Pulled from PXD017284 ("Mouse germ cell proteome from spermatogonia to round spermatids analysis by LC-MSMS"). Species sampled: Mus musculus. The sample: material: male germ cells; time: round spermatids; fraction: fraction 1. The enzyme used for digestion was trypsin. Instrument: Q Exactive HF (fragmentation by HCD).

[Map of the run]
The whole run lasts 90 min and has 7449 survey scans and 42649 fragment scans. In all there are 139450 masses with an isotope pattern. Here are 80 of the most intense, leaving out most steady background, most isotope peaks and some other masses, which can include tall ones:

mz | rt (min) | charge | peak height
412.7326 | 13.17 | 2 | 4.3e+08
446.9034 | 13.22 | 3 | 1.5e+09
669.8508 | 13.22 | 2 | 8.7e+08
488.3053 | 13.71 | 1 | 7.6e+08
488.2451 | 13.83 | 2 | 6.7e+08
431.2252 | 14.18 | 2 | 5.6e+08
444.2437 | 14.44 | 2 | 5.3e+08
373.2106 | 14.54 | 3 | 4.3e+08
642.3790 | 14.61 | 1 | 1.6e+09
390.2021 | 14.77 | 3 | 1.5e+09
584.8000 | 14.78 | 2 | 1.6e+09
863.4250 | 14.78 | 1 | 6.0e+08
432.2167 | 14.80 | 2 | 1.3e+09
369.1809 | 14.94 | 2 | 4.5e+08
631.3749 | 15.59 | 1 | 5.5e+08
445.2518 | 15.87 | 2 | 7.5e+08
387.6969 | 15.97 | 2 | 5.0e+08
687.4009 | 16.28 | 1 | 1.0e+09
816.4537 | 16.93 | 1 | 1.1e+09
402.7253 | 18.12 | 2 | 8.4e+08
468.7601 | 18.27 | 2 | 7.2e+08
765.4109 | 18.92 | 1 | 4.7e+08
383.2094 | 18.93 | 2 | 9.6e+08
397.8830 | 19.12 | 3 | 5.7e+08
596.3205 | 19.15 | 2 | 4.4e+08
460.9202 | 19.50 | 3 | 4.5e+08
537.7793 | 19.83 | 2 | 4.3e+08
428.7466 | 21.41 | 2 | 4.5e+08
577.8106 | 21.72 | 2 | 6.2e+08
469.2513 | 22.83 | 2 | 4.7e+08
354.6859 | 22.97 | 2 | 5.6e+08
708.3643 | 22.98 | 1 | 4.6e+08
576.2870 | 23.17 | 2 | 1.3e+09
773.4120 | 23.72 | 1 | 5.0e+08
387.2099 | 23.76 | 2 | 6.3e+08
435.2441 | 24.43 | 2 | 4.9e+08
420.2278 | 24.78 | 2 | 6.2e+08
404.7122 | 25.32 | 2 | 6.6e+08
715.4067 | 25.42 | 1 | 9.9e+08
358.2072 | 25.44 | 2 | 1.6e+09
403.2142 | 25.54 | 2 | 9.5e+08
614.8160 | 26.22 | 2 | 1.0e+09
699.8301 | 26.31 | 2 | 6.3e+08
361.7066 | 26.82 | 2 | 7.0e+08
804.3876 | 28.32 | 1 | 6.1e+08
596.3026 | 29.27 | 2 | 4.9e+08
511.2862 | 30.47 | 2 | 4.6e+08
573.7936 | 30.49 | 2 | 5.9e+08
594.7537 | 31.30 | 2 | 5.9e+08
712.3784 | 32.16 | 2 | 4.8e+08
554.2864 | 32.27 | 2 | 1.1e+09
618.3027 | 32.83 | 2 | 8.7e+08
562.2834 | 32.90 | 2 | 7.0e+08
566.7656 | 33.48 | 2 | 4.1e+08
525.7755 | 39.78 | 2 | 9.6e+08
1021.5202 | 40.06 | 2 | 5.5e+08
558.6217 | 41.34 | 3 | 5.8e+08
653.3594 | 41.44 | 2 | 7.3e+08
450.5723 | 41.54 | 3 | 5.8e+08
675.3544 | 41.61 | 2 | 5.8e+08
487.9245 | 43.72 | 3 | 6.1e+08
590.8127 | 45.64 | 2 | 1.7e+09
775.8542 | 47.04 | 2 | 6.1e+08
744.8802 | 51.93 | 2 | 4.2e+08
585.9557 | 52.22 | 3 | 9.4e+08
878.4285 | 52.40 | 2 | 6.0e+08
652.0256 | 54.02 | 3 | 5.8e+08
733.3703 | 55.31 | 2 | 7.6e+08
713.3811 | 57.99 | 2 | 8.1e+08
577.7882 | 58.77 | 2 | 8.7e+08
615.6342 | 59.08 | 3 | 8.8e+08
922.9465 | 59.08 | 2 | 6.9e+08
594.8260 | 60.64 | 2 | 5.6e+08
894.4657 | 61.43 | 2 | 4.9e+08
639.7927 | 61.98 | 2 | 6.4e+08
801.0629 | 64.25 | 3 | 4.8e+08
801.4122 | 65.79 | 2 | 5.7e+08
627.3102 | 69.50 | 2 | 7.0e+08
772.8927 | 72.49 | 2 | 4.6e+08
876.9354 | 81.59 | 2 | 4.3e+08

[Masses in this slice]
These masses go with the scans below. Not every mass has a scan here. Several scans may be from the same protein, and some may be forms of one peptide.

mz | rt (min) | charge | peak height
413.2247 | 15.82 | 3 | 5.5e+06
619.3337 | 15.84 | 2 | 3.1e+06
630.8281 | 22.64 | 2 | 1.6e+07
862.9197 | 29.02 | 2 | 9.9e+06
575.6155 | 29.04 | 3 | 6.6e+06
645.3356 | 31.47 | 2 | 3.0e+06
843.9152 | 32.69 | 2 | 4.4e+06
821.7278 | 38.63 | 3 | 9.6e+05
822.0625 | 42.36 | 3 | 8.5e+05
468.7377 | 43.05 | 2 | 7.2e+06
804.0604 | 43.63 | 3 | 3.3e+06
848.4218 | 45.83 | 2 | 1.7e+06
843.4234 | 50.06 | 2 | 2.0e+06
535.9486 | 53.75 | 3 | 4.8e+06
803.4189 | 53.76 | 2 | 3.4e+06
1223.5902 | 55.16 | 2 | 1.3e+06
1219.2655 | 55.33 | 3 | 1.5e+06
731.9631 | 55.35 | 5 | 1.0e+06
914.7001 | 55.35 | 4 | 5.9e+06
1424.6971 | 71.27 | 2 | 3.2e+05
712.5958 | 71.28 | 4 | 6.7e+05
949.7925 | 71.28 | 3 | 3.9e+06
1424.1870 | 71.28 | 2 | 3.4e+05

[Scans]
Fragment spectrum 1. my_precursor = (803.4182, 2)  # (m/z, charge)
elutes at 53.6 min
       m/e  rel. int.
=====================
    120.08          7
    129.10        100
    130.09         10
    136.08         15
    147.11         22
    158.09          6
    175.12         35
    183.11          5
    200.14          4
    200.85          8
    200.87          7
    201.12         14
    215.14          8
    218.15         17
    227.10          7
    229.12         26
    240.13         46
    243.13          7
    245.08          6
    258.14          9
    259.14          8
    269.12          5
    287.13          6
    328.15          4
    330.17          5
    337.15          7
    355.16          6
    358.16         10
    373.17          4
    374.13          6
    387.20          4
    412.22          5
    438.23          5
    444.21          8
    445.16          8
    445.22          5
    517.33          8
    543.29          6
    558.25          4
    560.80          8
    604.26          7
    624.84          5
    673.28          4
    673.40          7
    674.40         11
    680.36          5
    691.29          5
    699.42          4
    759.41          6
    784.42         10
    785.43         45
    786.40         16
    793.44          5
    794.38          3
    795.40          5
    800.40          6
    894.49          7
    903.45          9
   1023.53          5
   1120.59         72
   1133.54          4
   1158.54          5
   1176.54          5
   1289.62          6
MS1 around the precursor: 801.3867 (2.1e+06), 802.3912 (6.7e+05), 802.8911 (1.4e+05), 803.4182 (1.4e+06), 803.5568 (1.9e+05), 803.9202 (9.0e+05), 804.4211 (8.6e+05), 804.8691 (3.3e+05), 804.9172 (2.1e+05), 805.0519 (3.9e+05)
Assigned peaks:
mz,ion
120.08,immonium F
129.10,y1-H2O
130.09,y1-NH3
147.11,y1
200.14,y2-H2O
201.12,a2
218.15,y2
229.12,b2
328.15,internal PET
355.16,internal DEK-H2O
358.16,b3
373.17,internal DEK
517.33,y5
560.80,y10^2+
604.26,internal PETFE
624.84,y11^2+
680.36,y12-H2O^2+
691.29,internal PETFES
793.44,y7
894.49,y8
1023.53,y9
1120.59,y10
1158.54,b10-H2O
1176.54,b10
1289.62,b11
Likeliest peptide: LDEKPETFESLVAK
Probability correct: 0.99

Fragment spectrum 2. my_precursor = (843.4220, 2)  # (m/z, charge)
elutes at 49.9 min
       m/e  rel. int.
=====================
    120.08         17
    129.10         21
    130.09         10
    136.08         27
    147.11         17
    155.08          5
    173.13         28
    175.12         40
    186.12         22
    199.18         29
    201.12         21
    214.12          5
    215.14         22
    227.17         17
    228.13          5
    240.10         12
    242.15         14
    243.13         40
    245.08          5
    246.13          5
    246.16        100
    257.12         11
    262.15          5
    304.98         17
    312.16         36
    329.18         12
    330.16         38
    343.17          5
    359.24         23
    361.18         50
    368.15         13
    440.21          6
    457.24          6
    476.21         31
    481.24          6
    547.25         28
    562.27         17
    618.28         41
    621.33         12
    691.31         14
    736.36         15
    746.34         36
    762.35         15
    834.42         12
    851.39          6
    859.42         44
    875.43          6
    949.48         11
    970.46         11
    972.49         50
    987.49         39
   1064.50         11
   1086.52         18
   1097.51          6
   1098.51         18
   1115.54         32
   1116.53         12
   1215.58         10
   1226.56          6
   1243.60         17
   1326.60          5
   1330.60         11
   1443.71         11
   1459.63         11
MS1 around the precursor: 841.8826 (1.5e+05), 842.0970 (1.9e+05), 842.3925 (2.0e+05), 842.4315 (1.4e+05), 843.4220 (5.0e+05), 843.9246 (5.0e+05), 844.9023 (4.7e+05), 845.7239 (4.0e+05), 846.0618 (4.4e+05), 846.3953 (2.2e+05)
Assigned peaks:
mz,ion
173.13,internal SL-CO
175.12,y1
201.12,internal SL
215.14,a2
242.15,internal LQ
243.13,b2
246.16,y2
257.12,internal QQ
312.16,b3-H2O
329.18,internal SLQ
330.16,b3
343.17,y3-H2O
361.18,y3
457.24,internal SLQQ
476.21,y4
547.25,y5
618.28,y6
746.34,y7
834.42,precursor-H2O^2+
859.42,y8
970.46,y9-NH3
987.49,y9
1098.51,y10-NH3
1115.54,y10
1226.56,y11-NH3
1243.60,y11
1443.71,y13
Likeliest peptide: LESLQQQLQAAN[Deamidated]DAR
Probability correct: 0.99

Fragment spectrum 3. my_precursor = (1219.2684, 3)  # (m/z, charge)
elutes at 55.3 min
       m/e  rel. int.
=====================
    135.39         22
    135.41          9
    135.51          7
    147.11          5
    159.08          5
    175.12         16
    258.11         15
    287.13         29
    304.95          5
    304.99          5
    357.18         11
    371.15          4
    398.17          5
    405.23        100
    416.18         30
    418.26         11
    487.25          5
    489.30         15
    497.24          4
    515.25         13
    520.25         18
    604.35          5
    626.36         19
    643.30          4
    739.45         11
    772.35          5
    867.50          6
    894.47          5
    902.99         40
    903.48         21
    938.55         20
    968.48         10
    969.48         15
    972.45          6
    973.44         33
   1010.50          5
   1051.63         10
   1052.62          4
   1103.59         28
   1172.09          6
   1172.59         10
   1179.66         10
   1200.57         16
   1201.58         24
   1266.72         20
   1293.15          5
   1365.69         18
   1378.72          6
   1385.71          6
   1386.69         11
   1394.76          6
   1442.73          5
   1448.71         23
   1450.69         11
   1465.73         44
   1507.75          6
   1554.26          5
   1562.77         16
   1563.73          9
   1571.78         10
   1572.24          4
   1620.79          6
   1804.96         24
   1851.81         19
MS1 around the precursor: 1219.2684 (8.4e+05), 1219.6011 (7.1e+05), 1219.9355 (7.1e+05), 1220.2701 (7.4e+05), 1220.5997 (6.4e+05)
Assigned peaks:
mz,ion
147.11,y1
159.08,b2
258.11,internal QE
287.13,b3
357.18,internal QEV
398.17,b4-H2O
416.18,b4
418.26,y4
489.30,y5
497.24,b5-H2O
515.25,b5
626.36,y6
643.30,b6
739.45,y7
772.35,b7
867.50,y8
894.47,y17-NH3^2+
902.99,y17^2+
938.55,y9
1051.63,y10
1172.09,y22^2+
1172.59,y22^2+ M+1
1266.72,y12
1293.15,y24^2+
1394.76,y13
1442.73,y27^2+
1450.69,b13
1562.77,y29-NH3^2+
1620.79,y30^2+
1804.96,y17
1851.81,b17
Likeliest peptide: TGQEVQEEAVEIHSEGQPGQQQSQLAQLHASLAK
Probability correct: 0.99

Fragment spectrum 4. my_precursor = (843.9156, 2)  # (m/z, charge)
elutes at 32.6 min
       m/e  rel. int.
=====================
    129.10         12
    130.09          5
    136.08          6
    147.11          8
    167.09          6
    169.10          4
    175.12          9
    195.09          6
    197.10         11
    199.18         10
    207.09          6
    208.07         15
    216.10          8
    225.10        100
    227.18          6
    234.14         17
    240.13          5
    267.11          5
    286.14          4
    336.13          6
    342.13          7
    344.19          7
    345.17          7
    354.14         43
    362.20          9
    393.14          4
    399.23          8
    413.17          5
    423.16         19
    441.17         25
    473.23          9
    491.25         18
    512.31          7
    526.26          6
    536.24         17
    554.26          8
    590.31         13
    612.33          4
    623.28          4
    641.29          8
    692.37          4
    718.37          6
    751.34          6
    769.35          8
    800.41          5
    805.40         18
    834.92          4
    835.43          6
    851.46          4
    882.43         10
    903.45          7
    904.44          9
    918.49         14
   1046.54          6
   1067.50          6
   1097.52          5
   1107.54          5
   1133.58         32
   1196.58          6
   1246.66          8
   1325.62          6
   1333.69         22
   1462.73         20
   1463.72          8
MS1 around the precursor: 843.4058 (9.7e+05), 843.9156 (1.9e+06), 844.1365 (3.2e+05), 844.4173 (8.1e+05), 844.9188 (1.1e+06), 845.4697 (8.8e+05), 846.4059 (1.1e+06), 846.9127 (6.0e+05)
Assigned peaks:
mz,ion
129.10,y1-H2O
130.09,y1-NH3
147.11,y1
197.10,a2
207.09,b2-H2O
216.10,internal SQ
225.10,b2
234.14,y2
267.11,internal HE
336.13,b3-H2O
344.19,y3-H2O
345.17,y3-NH3
354.14,b3
362.20,y3
423.16,b4-H2O
441.17,b4
473.23,y4-H2O
491.25,y4
526.26,a5
536.24,b5-H2O
554.26,b5
590.31,y5
623.28,b6-H2O
641.29,b6
718.37,y6
751.34,b7-H2O
769.35,b7
800.41,y14^2+
805.40,y7
882.43,b8
918.49,y8
1046.54,y9
1097.52,b10
1133.58,y10
1246.66,y11
1325.62,b12
1333.69,y12
1462.73,y13
Likeliest peptide: SHESISQLSQVEQSK
Probability correct: 0.99

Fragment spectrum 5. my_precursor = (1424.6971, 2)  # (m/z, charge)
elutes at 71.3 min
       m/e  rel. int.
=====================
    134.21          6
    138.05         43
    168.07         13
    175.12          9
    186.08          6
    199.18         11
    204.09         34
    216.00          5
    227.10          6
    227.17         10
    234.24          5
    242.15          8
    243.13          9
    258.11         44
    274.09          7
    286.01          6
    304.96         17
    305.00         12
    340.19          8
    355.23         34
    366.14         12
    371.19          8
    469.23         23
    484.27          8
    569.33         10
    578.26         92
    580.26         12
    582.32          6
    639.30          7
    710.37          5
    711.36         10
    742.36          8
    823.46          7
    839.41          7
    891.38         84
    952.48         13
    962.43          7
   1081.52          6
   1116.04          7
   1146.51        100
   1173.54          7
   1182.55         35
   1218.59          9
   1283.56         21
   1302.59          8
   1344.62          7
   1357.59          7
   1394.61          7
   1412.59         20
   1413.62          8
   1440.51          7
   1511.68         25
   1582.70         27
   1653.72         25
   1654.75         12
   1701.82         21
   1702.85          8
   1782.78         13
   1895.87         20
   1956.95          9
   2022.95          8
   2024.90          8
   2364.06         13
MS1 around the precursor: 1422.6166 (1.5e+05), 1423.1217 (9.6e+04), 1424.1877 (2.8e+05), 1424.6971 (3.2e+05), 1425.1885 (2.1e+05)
Assigned peaks:
mz,ion
199.18,a2
227.10,internal EP
227.17,b2
242.15,internal LQ
243.13,internal EL
258.11,internal QE
340.19,internal PEL
355.23,b3
371.19,internal LQE
469.23,internal EPEL
484.27,b4
578.26,y5
710.37,b6
711.36,internal PELELE
823.46,b7
891.38,y8
952.48,b8
962.43,y9
1146.51,y11
1173.54,y22-H2O^2+
1182.55,y22^2+
1218.59,b23-H2O^2+
1283.56,y12
1302.59,y24-NH3^2+
1394.61,y13-H2O
1412.59,y13
1511.68,y14
1582.70,y15
1653.72,y16
1782.78,y17
1895.87,y18
1956.95,b18
2024.90,y19
2364.06,y22
Likeliest peptide: LLQEPELELEAAVEHPSAPSEPSC[Carbamidomethyl]SK at M+1
Probability correct: 0.90

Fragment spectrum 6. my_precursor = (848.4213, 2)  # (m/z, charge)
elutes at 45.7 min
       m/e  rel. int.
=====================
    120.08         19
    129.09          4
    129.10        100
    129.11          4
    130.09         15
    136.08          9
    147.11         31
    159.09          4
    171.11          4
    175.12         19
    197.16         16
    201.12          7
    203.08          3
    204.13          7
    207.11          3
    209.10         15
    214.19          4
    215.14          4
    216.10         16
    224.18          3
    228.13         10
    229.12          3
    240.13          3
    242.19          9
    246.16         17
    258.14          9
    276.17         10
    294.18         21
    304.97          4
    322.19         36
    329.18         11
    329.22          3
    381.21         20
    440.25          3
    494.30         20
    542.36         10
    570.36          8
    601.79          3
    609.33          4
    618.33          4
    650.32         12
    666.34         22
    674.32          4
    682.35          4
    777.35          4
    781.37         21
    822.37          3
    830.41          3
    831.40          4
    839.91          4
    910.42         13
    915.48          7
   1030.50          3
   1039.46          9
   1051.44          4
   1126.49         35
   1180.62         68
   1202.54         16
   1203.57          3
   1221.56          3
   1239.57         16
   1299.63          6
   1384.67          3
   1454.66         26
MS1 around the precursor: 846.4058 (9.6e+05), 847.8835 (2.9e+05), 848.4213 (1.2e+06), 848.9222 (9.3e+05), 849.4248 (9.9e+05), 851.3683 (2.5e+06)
Assigned peaks:
mz,ion
120.08,immonium F
129.10,y1-H2O
130.09,y1-NH3
147.11,y1
201.12,internal IS
214.19,a2
216.10,internal SQ
224.18,b2-H2O
229.12,internal DL
242.19,b2
294.18,y2
329.18,internal ISQ
329.22,b3
381.21,y3
440.25,b4-NH3
494.30,y4
542.36,a5
570.36,b5
609.33,y5
666.34,y6
781.37,y7
839.91,precursor-NH3^2+
910.42,y8
915.48,b8
1030.50,b9
1039.46,y9
1126.49,y10
1202.54,b11
1221.56,y11-H2O
1239.57,y11
1384.67,b13-H2O
1454.66,y13
Likeliest peptide: KISQLSEEN[Deamidated]GDLSFK
Probability correct: 0.99

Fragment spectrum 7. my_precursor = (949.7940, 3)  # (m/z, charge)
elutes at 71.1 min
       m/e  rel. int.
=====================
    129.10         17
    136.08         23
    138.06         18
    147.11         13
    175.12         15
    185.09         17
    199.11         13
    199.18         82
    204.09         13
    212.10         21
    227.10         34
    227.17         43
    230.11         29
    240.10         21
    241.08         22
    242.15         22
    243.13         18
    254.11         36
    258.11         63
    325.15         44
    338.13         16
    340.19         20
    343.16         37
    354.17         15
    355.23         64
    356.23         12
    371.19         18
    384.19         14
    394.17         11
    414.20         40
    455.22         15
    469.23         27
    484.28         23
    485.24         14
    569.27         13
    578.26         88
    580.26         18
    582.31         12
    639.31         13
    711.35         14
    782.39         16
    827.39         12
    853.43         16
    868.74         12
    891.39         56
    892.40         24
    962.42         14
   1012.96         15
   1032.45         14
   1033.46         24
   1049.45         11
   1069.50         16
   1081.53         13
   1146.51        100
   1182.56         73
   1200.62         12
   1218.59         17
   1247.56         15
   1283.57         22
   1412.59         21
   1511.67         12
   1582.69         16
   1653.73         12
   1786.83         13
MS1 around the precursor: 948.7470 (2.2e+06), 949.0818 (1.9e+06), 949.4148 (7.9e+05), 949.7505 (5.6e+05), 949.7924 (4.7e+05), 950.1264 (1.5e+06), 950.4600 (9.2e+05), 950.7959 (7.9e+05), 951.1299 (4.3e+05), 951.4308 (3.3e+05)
Assigned peaks:
mz,ion
129.10,y1-H2O
147.11,y1
185.09,internal PS
199.11,internal EP-CO
199.18,a2
227.10,internal EP
227.17,b2
230.11,internal QE-CO
240.10,internal QE-H2O
242.15,internal LQ
243.13,internal EL
258.11,internal QE
340.19,internal PEL
343.16,internal SAPS
355.23,b3
371.19,internal LQE
394.17,y3
469.23,internal EPEL
484.28,b4
578.26,y5
582.31,internal PELEL
711.35,internal PELELE
827.39,y16^2+
891.39,y8
962.42,y9
1012.96,y19^2+
1049.45,y10
1069.50,y20^2+
1146.51,y11
1182.56,y22^2+
1218.59,b23-H2O^2+
1283.57,y12
1412.59,y13
1511.67,y14
1653.73,y16
Likeliest peptide: LLQEPELELEAAVEHPSAPSEPSC[Carbamidomethyl]SK
Probability correct: 0.99

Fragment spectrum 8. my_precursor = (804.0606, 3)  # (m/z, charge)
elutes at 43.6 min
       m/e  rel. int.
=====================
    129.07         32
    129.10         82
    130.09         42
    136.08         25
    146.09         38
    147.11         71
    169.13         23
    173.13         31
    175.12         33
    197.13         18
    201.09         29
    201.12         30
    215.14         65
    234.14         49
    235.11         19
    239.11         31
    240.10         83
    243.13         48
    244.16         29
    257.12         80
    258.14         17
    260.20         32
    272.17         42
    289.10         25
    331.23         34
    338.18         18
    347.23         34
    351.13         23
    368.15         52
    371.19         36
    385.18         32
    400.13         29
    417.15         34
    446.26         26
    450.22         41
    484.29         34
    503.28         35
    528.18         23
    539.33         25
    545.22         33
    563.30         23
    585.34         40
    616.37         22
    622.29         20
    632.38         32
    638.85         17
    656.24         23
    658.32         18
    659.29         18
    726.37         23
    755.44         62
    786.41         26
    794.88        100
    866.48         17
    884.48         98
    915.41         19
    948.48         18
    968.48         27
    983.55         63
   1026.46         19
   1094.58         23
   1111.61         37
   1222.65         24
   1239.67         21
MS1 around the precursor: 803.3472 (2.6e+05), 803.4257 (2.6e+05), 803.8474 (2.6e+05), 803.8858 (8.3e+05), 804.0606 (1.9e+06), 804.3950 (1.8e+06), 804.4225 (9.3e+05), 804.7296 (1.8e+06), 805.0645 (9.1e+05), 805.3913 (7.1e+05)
Assigned peaks:
mz,ion
129.10,y1-H2O
130.09,y1-NH3
147.11,y1
215.14,a2
243.13,b2
260.20,y2
338.18,internal HSL
347.23,y3
371.19,b3
385.18,internal QQQ
417.15,internal QQC[Carbamidomethyl]
484.29,y4
585.34,y5
659.29,b5
755.44,y7
866.48,y8-H2O
884.48,y8
915.41,b7
983.55,y9
1094.58,y10-NH3
1111.61,y10
1222.65,y11-NH3
1239.67,y11
Likeliest peptide: LEQQC[Carbamidomethyl]QQQQQQVEGLTHSLK
Probability correct: 0.99

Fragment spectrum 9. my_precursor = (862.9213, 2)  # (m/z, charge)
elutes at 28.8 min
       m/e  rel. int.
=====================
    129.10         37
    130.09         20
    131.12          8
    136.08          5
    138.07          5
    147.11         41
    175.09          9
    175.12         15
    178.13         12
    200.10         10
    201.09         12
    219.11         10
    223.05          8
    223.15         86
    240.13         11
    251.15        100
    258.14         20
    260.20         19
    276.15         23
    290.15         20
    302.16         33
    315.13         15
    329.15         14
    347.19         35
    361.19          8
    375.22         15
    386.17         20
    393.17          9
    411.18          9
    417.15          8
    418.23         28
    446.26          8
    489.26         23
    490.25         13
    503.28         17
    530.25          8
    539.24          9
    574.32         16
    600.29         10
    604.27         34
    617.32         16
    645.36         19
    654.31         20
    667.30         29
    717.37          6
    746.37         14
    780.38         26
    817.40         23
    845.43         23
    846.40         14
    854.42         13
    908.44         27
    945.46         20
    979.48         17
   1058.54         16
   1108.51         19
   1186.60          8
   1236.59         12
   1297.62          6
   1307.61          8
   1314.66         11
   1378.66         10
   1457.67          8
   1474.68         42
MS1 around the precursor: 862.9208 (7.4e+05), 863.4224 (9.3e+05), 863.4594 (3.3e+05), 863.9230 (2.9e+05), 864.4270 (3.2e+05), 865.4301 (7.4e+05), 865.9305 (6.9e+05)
Assigned peaks:
mz,ion
129.10,y1-H2O
130.09,y1-NH3
147.11,y1
200.10,internal QA
201.09,internal AE
223.15,a2
251.15,b2
258.14,y2-H2O
276.15,y2
329.15,internal QAE
347.19,y3
393.17,b3-H2O
411.18,b3
417.15,internal C[Carbamidomethyl]QQ
418.23,y4
489.26,y5
539.24,b4
600.29,y6-NH3
617.32,y6
654.31,b11^2+
667.30,b5
746.37,y7
780.38,b6
817.40,y8
854.42,precursor-NH3^2+
908.44,b7
945.46,y9
979.48,b8
1058.54,y10
1108.51,b9
1186.60,y11
1236.59,b10
1307.61,b11
1314.66,y12
1378.66,b12
1457.67,y13-NH3
1474.68,y13
Likeliest peptide: HLC[Carbamidomethyl]QQLQAEQAAAEK
Probability correct: 0.99

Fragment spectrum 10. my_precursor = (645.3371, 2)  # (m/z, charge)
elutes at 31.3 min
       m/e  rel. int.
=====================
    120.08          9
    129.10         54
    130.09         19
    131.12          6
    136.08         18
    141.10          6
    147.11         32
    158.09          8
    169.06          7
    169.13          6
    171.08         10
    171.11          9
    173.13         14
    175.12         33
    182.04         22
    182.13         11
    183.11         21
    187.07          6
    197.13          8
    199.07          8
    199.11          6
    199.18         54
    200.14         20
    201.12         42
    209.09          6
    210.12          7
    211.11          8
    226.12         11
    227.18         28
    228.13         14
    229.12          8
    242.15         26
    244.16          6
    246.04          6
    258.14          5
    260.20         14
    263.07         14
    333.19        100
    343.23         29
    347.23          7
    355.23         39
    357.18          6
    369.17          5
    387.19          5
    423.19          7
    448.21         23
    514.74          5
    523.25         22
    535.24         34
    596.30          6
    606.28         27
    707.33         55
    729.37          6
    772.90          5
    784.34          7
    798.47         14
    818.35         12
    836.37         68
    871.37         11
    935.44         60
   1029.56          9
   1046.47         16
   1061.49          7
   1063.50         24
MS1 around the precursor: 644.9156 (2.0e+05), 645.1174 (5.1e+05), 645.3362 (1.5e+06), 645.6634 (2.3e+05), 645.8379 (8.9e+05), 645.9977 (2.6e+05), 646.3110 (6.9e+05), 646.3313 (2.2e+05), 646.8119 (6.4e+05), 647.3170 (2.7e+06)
Assigned peaks:
mz,ion
158.09,y1-NH3
175.12,y1
199.18,a2
200.14,internal QV-CO
201.12,internal VE-CO
211.11,internal VE-H2O
227.18,b2
228.13,internal QV
229.12,internal VE
242.15,internal LQ
333.19,y3
355.23,b3
357.18,internal QVE
448.21,y4
523.25,y10-H2O^2+
535.24,y5
606.28,y6
707.33,y7
836.37,y8
935.44,y9
1046.47,y10-NH3
1063.50,y10
Likeliest peptide: LLQVETASN[Deamidated]SAR
Probability correct: 0.99

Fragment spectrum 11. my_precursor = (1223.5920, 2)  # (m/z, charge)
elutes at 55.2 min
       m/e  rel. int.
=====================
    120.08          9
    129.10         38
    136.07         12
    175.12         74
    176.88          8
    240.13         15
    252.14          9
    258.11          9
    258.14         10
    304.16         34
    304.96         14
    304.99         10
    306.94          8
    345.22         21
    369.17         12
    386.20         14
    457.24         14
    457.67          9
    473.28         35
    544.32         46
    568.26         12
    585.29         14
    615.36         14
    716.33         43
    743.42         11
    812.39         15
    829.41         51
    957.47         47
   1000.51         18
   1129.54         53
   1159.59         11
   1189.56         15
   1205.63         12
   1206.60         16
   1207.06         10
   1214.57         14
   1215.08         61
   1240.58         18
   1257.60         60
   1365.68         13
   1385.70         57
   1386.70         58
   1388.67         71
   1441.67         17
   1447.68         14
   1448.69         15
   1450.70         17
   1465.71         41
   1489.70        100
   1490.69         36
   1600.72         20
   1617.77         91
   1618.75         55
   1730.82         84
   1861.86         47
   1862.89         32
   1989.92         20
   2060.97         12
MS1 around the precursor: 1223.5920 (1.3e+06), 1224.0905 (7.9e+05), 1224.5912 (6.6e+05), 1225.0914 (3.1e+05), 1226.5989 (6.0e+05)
Assigned peaks:
mz,ion
175.12,y1
240.13,b2-H2O
258.11,internal EQ
258.14,b2
345.22,y3
369.17,b3-NH3
386.20,b3
457.24,b4
473.28,y4
544.32,y5
568.26,b5-NH3
585.29,b5
615.36,y6
716.33,b6
743.42,y7
812.39,b7-NH3
829.41,b7
957.47,b8
1000.51,y9
1129.54,y10
1189.56,b10
1214.57,precursor-H2O^2+
1215.08,precursor-NH3^2+
1240.58,y11-NH3
1257.60,y11
1388.67,y12
1489.70,y13
1600.72,y14-NH3
1617.77,y14
1730.82,y15
1861.86,y16
1989.92,y17
2060.97,y18
Likeliest peptide: KEQAQMLQTMQEQEQAAQGLR
Probability correct: 0.99

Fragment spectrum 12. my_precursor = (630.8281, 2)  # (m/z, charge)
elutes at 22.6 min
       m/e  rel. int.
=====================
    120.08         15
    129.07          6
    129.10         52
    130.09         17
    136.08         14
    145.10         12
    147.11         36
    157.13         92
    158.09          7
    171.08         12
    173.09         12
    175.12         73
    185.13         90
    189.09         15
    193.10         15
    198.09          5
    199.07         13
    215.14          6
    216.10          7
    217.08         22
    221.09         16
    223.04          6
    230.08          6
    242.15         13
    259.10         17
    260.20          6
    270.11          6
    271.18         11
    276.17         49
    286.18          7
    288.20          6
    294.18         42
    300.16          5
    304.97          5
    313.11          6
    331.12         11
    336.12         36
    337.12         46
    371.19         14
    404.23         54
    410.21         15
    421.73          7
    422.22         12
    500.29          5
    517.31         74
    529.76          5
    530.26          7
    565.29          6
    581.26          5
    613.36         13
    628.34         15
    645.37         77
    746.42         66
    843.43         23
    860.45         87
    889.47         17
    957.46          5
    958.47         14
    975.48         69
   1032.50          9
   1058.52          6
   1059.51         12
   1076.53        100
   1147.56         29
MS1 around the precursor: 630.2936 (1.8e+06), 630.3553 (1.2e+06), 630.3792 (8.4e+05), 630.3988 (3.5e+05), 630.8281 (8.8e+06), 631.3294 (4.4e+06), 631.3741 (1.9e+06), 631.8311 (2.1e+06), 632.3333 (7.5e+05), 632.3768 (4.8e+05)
Assigned peaks:
mz,ion
145.10,internal AT-CO
157.13,a2
158.09,y1-NH3
173.09,internal AT
175.12,y1
185.13,b2
189.09,internal TD-CO
198.09,internal NT-H2O
199.07,internal TD-H2O
216.10,internal NT
217.08,internal TD
230.08,internal DN
242.15,internal QL
276.17,y2
286.18,b3
313.11,internal TDN-H2O
331.12,internal TDN
404.23,y3
421.73,y7-H2O^2+
422.22,y7-NH3^2+
500.29,y4-NH3
517.31,y4
529.76,y9-H2O^2+
530.26,y9-NH3^2+
565.29,y10-H2O^2+
628.34,y5-NH3
645.37,y5
746.42,y6
843.43,y7-NH3
860.45,y7
957.46,y8-H2O
958.47,y8-NH3
975.48,y8
1058.52,y9-H2O
1059.51,y9-NH3
1076.53,y9
1147.56,y10
Likeliest peptide: LATDNTQLQTR
Probability correct: 0.99

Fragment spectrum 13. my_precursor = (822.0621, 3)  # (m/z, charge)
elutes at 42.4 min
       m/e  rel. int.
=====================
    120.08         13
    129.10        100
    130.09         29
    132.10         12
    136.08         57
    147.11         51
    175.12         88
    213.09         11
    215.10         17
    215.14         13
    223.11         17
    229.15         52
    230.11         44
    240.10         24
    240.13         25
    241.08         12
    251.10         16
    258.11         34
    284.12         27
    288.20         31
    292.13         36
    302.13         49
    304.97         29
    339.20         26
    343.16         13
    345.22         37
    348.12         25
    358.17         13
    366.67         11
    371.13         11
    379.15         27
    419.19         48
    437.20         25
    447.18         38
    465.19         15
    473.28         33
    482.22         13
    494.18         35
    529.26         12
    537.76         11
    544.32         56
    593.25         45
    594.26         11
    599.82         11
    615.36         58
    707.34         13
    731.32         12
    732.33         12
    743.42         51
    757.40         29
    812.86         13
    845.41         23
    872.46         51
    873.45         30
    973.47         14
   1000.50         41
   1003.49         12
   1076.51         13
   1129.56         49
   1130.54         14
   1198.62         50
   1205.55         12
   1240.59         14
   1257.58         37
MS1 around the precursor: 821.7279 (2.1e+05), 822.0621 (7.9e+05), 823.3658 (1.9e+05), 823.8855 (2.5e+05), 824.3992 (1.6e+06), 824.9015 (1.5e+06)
Assigned peaks:
mz,ion
175.12,y1
240.13,b2-H2O
288.20,y2
345.22,y3
366.67,b6^2+
473.28,y4
529.26,b9-NH3^2+
537.76,b9^2+
544.32,y5
615.36,y6
732.33,b6
743.42,y7
845.41,b7
872.46,y8
973.47,b8
1000.50,y9
1003.49,y17^2+
1129.56,y10
1205.55,b10
1240.59,y11-NH3
Likeliest peptide: KEQAQM[Oxidation]LQTMQEQEQAAQGLR at M+2
Probability correct: 0.99

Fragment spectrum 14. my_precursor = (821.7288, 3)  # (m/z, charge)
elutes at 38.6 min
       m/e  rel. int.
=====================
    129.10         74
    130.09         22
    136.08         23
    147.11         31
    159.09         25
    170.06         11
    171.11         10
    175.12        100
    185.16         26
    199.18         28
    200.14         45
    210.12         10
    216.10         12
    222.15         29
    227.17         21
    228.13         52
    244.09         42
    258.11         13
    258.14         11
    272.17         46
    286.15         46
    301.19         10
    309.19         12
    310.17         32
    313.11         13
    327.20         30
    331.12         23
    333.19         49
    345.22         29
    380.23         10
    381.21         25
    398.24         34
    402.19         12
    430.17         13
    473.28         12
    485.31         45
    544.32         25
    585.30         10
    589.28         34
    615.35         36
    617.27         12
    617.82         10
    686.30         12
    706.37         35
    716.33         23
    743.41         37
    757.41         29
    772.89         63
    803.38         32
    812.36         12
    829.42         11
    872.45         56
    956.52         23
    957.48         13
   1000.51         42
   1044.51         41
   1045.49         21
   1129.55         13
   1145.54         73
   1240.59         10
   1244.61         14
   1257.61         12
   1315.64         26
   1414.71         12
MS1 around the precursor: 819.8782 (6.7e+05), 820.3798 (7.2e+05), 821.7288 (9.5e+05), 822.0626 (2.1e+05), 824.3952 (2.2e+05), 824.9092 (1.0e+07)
Assigned peaks:
mz,ion
175.12,y1
258.14,b2
345.22,y3
473.28,y4
544.32,y5
585.30,b5
615.35,y6
716.33,b6
743.41,y7
829.42,b7
872.45,y8
957.48,b8
1000.51,y9
1129.55,y10
1240.59,y11-NH3
1257.61,y11
Likeliest peptide: KEQAQMLQTM[Oxidation]QEQEQAAQGLR at M+1
Probability correct: 0.99

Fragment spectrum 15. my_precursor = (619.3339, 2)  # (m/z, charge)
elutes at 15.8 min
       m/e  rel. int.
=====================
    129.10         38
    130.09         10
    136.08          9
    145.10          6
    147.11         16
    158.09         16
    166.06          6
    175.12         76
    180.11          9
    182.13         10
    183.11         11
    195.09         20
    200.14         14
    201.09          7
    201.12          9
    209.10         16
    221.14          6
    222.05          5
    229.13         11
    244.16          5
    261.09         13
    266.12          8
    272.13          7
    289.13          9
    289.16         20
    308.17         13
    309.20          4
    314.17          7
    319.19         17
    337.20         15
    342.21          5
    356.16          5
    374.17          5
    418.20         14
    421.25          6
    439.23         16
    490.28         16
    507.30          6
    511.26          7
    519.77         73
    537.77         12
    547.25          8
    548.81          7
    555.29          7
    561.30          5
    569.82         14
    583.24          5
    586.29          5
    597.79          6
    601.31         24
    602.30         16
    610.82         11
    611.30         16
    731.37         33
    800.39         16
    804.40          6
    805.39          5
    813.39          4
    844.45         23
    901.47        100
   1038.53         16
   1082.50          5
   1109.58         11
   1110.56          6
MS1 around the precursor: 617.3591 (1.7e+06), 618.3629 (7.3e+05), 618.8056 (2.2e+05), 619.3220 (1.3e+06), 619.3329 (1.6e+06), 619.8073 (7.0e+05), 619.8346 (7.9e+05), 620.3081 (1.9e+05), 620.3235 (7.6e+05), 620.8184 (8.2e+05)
Assigned peaks:
mz,ion
158.09,y1-NH3
175.12,y1
182.13,b2-H2O
183.11,b2-NH3
195.09,internal HG
200.14,b2
201.09,internal AE
209.10,internal AH
266.12,internal AHG
272.13,y2-NH3
289.16,y2
308.17,internal HGL
309.20,a3
314.17,internal LAE
319.19,b3-H2O
337.20,b3
418.20,y3
421.25,internal HGLL
490.28,b5-NH3
507.30,b5
511.26,y9-NH3^2+
519.77,y9^2+
547.25,y4
555.29,y10^2+
610.82,precursor-NH3^2+
731.37,y6
844.45,y7
901.47,y8
1038.53,y9
1109.58,y10
Likeliest peptide: KAHGLLAEENR
Probability correct: 0.99

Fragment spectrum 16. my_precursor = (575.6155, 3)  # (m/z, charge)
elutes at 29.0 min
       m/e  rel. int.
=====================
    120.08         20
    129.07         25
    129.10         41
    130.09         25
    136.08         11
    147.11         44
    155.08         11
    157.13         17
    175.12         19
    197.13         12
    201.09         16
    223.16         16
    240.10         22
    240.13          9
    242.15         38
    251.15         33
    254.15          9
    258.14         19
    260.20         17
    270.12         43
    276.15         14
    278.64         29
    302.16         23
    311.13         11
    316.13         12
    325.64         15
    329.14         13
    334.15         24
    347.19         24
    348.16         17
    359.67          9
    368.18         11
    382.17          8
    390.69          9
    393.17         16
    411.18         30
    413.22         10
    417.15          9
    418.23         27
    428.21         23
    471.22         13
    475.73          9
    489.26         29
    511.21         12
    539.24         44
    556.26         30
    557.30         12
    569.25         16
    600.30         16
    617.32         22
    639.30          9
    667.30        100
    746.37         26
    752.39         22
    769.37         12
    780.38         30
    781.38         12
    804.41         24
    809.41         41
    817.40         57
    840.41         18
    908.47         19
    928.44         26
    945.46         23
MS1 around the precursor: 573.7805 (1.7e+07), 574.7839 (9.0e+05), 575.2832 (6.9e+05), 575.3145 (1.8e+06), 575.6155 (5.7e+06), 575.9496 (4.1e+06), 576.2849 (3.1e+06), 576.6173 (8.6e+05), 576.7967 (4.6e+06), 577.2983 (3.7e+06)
The same neutral mass as scan 9, at another charge and at about the same time. The peaks in common include scan 9's y2, y3, y4, y5, y6, y7, y8 and y9.
Assigned peaks:
mz,ion
129.10,y1-H2O
130.09,y1-NH3
147.11,y1
201.09,internal AE
223.16,a2
242.15,internal QL
251.15,b2
258.14,y2-H2O
270.12,b4^2+
276.15,y2
311.13,internal QAE-H2O
325.64,b5-NH3^2+
329.14,internal QAE
334.15,b5^2+
347.19,y3
390.69,b6^2+
393.17,b3-H2O
411.18,b3
417.15,internal C[Carbamidomethyl]QQ
418.23,y4
489.26,y5
539.24,b4
600.30,y6-NH3
617.32,y6
639.30,a5
667.30,b5
746.37,y7
752.39,a6
780.38,b6
817.40,y8
928.44,y9-NH3
945.46,y9
Likeliest peptide: HLC[Carbamidomethyl]QQLQAEQAAAEK
Probability correct: 0.99

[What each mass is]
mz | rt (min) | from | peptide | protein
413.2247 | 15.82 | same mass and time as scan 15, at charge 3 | KAHGLLAEENR | Numa1
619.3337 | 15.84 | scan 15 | KAHGLLAEENR | Numa1
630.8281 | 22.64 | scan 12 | LATDNTQLQTR | Numa1
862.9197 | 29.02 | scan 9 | HLC[Carbamidomethyl]QQLQAEQAAAEK | Numa1
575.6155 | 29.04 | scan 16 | HLC[Carbamidomethyl]QQLQAEQAAAEK | Numa1
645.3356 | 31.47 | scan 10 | LLQVETASN[Deamidated]SAR | Numa1
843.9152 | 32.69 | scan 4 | SHESISQLSQVEQSK | Slc4a1ap
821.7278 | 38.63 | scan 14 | KEQAQMLQTM[Oxidation]QEQEQAAQGLR at M+1 | Numa1
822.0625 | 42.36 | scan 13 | KEQAQM[Oxidation]LQTMQEQEQAAQGLR at M+2 | Numa1
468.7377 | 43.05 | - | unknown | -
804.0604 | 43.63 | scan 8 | LEQQC[Carbamidomethyl]QQQQQQVEGLTHSLK | Numa1
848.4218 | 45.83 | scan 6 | KISQLSEEN[Deamidated]GDLSFK | Numa1
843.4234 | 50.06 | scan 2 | LESLQQQLQAAN[Deamidated]DAR | Numa1
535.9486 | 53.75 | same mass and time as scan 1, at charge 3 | LDEKPETFESLVAK | Slc4a1ap
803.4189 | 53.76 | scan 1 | LDEKPETFESLVAK | Slc4a1ap
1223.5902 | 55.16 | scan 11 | KEQAQMLQTMQEQEQAAQGLR | Numa1
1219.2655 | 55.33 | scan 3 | TGQEVQEEAVEIHSEGQPGQQQSQLAQLHASLAK | Numa1
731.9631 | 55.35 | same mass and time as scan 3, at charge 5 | TGQEVQEEAVEIHSEGQPGQQQSQLAQLHASLAK | Numa1
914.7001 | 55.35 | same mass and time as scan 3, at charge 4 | TGQEVQEEAVEIHSEGQPGQQQSQLAQLHASLAK | Numa1
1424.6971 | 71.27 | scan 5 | LLQEPELELEAAVEHPSAPSEPSC[Carbamidomethyl]SK at M+1 | Slc4a1ap
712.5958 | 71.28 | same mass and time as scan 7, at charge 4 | LLQEPELELEAAVEHPSAPSEPSC[Carbamidomethyl]SK | Slc4a1ap
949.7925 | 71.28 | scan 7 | LLQEPELELEAAVEHPSAPSEPSC[Carbamidomethyl]SK | Slc4a1ap
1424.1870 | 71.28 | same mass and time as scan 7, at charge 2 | LLQEPELELEAAVEHPSAPSEPSC[Carbamidomethyl]SK | Slc4a1ap

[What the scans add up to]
- Scans 1, 4, 5 and 7: 3 peptides of Solute carrier family 4 (anion exchanger), member 1, adaptor protein (Slc4a1ap, E9PX68). These scans cover residues 438-451, 622-647 and 651-665 of its 744 residues.
- Scans 2, 3, 6, 8, 9, 10, 11, 12, 13, 14, 15 and 16: 9 peptides of Nuclear mitotic apparatus protein 1 (Numa1, E9Q7G0). These scans cover residues 310-324, 423-433, 524-544, 611-625, 837-870, 1128-1147, 1267-1278, 1361-1375 and 1438-1448 of its 2094 residues.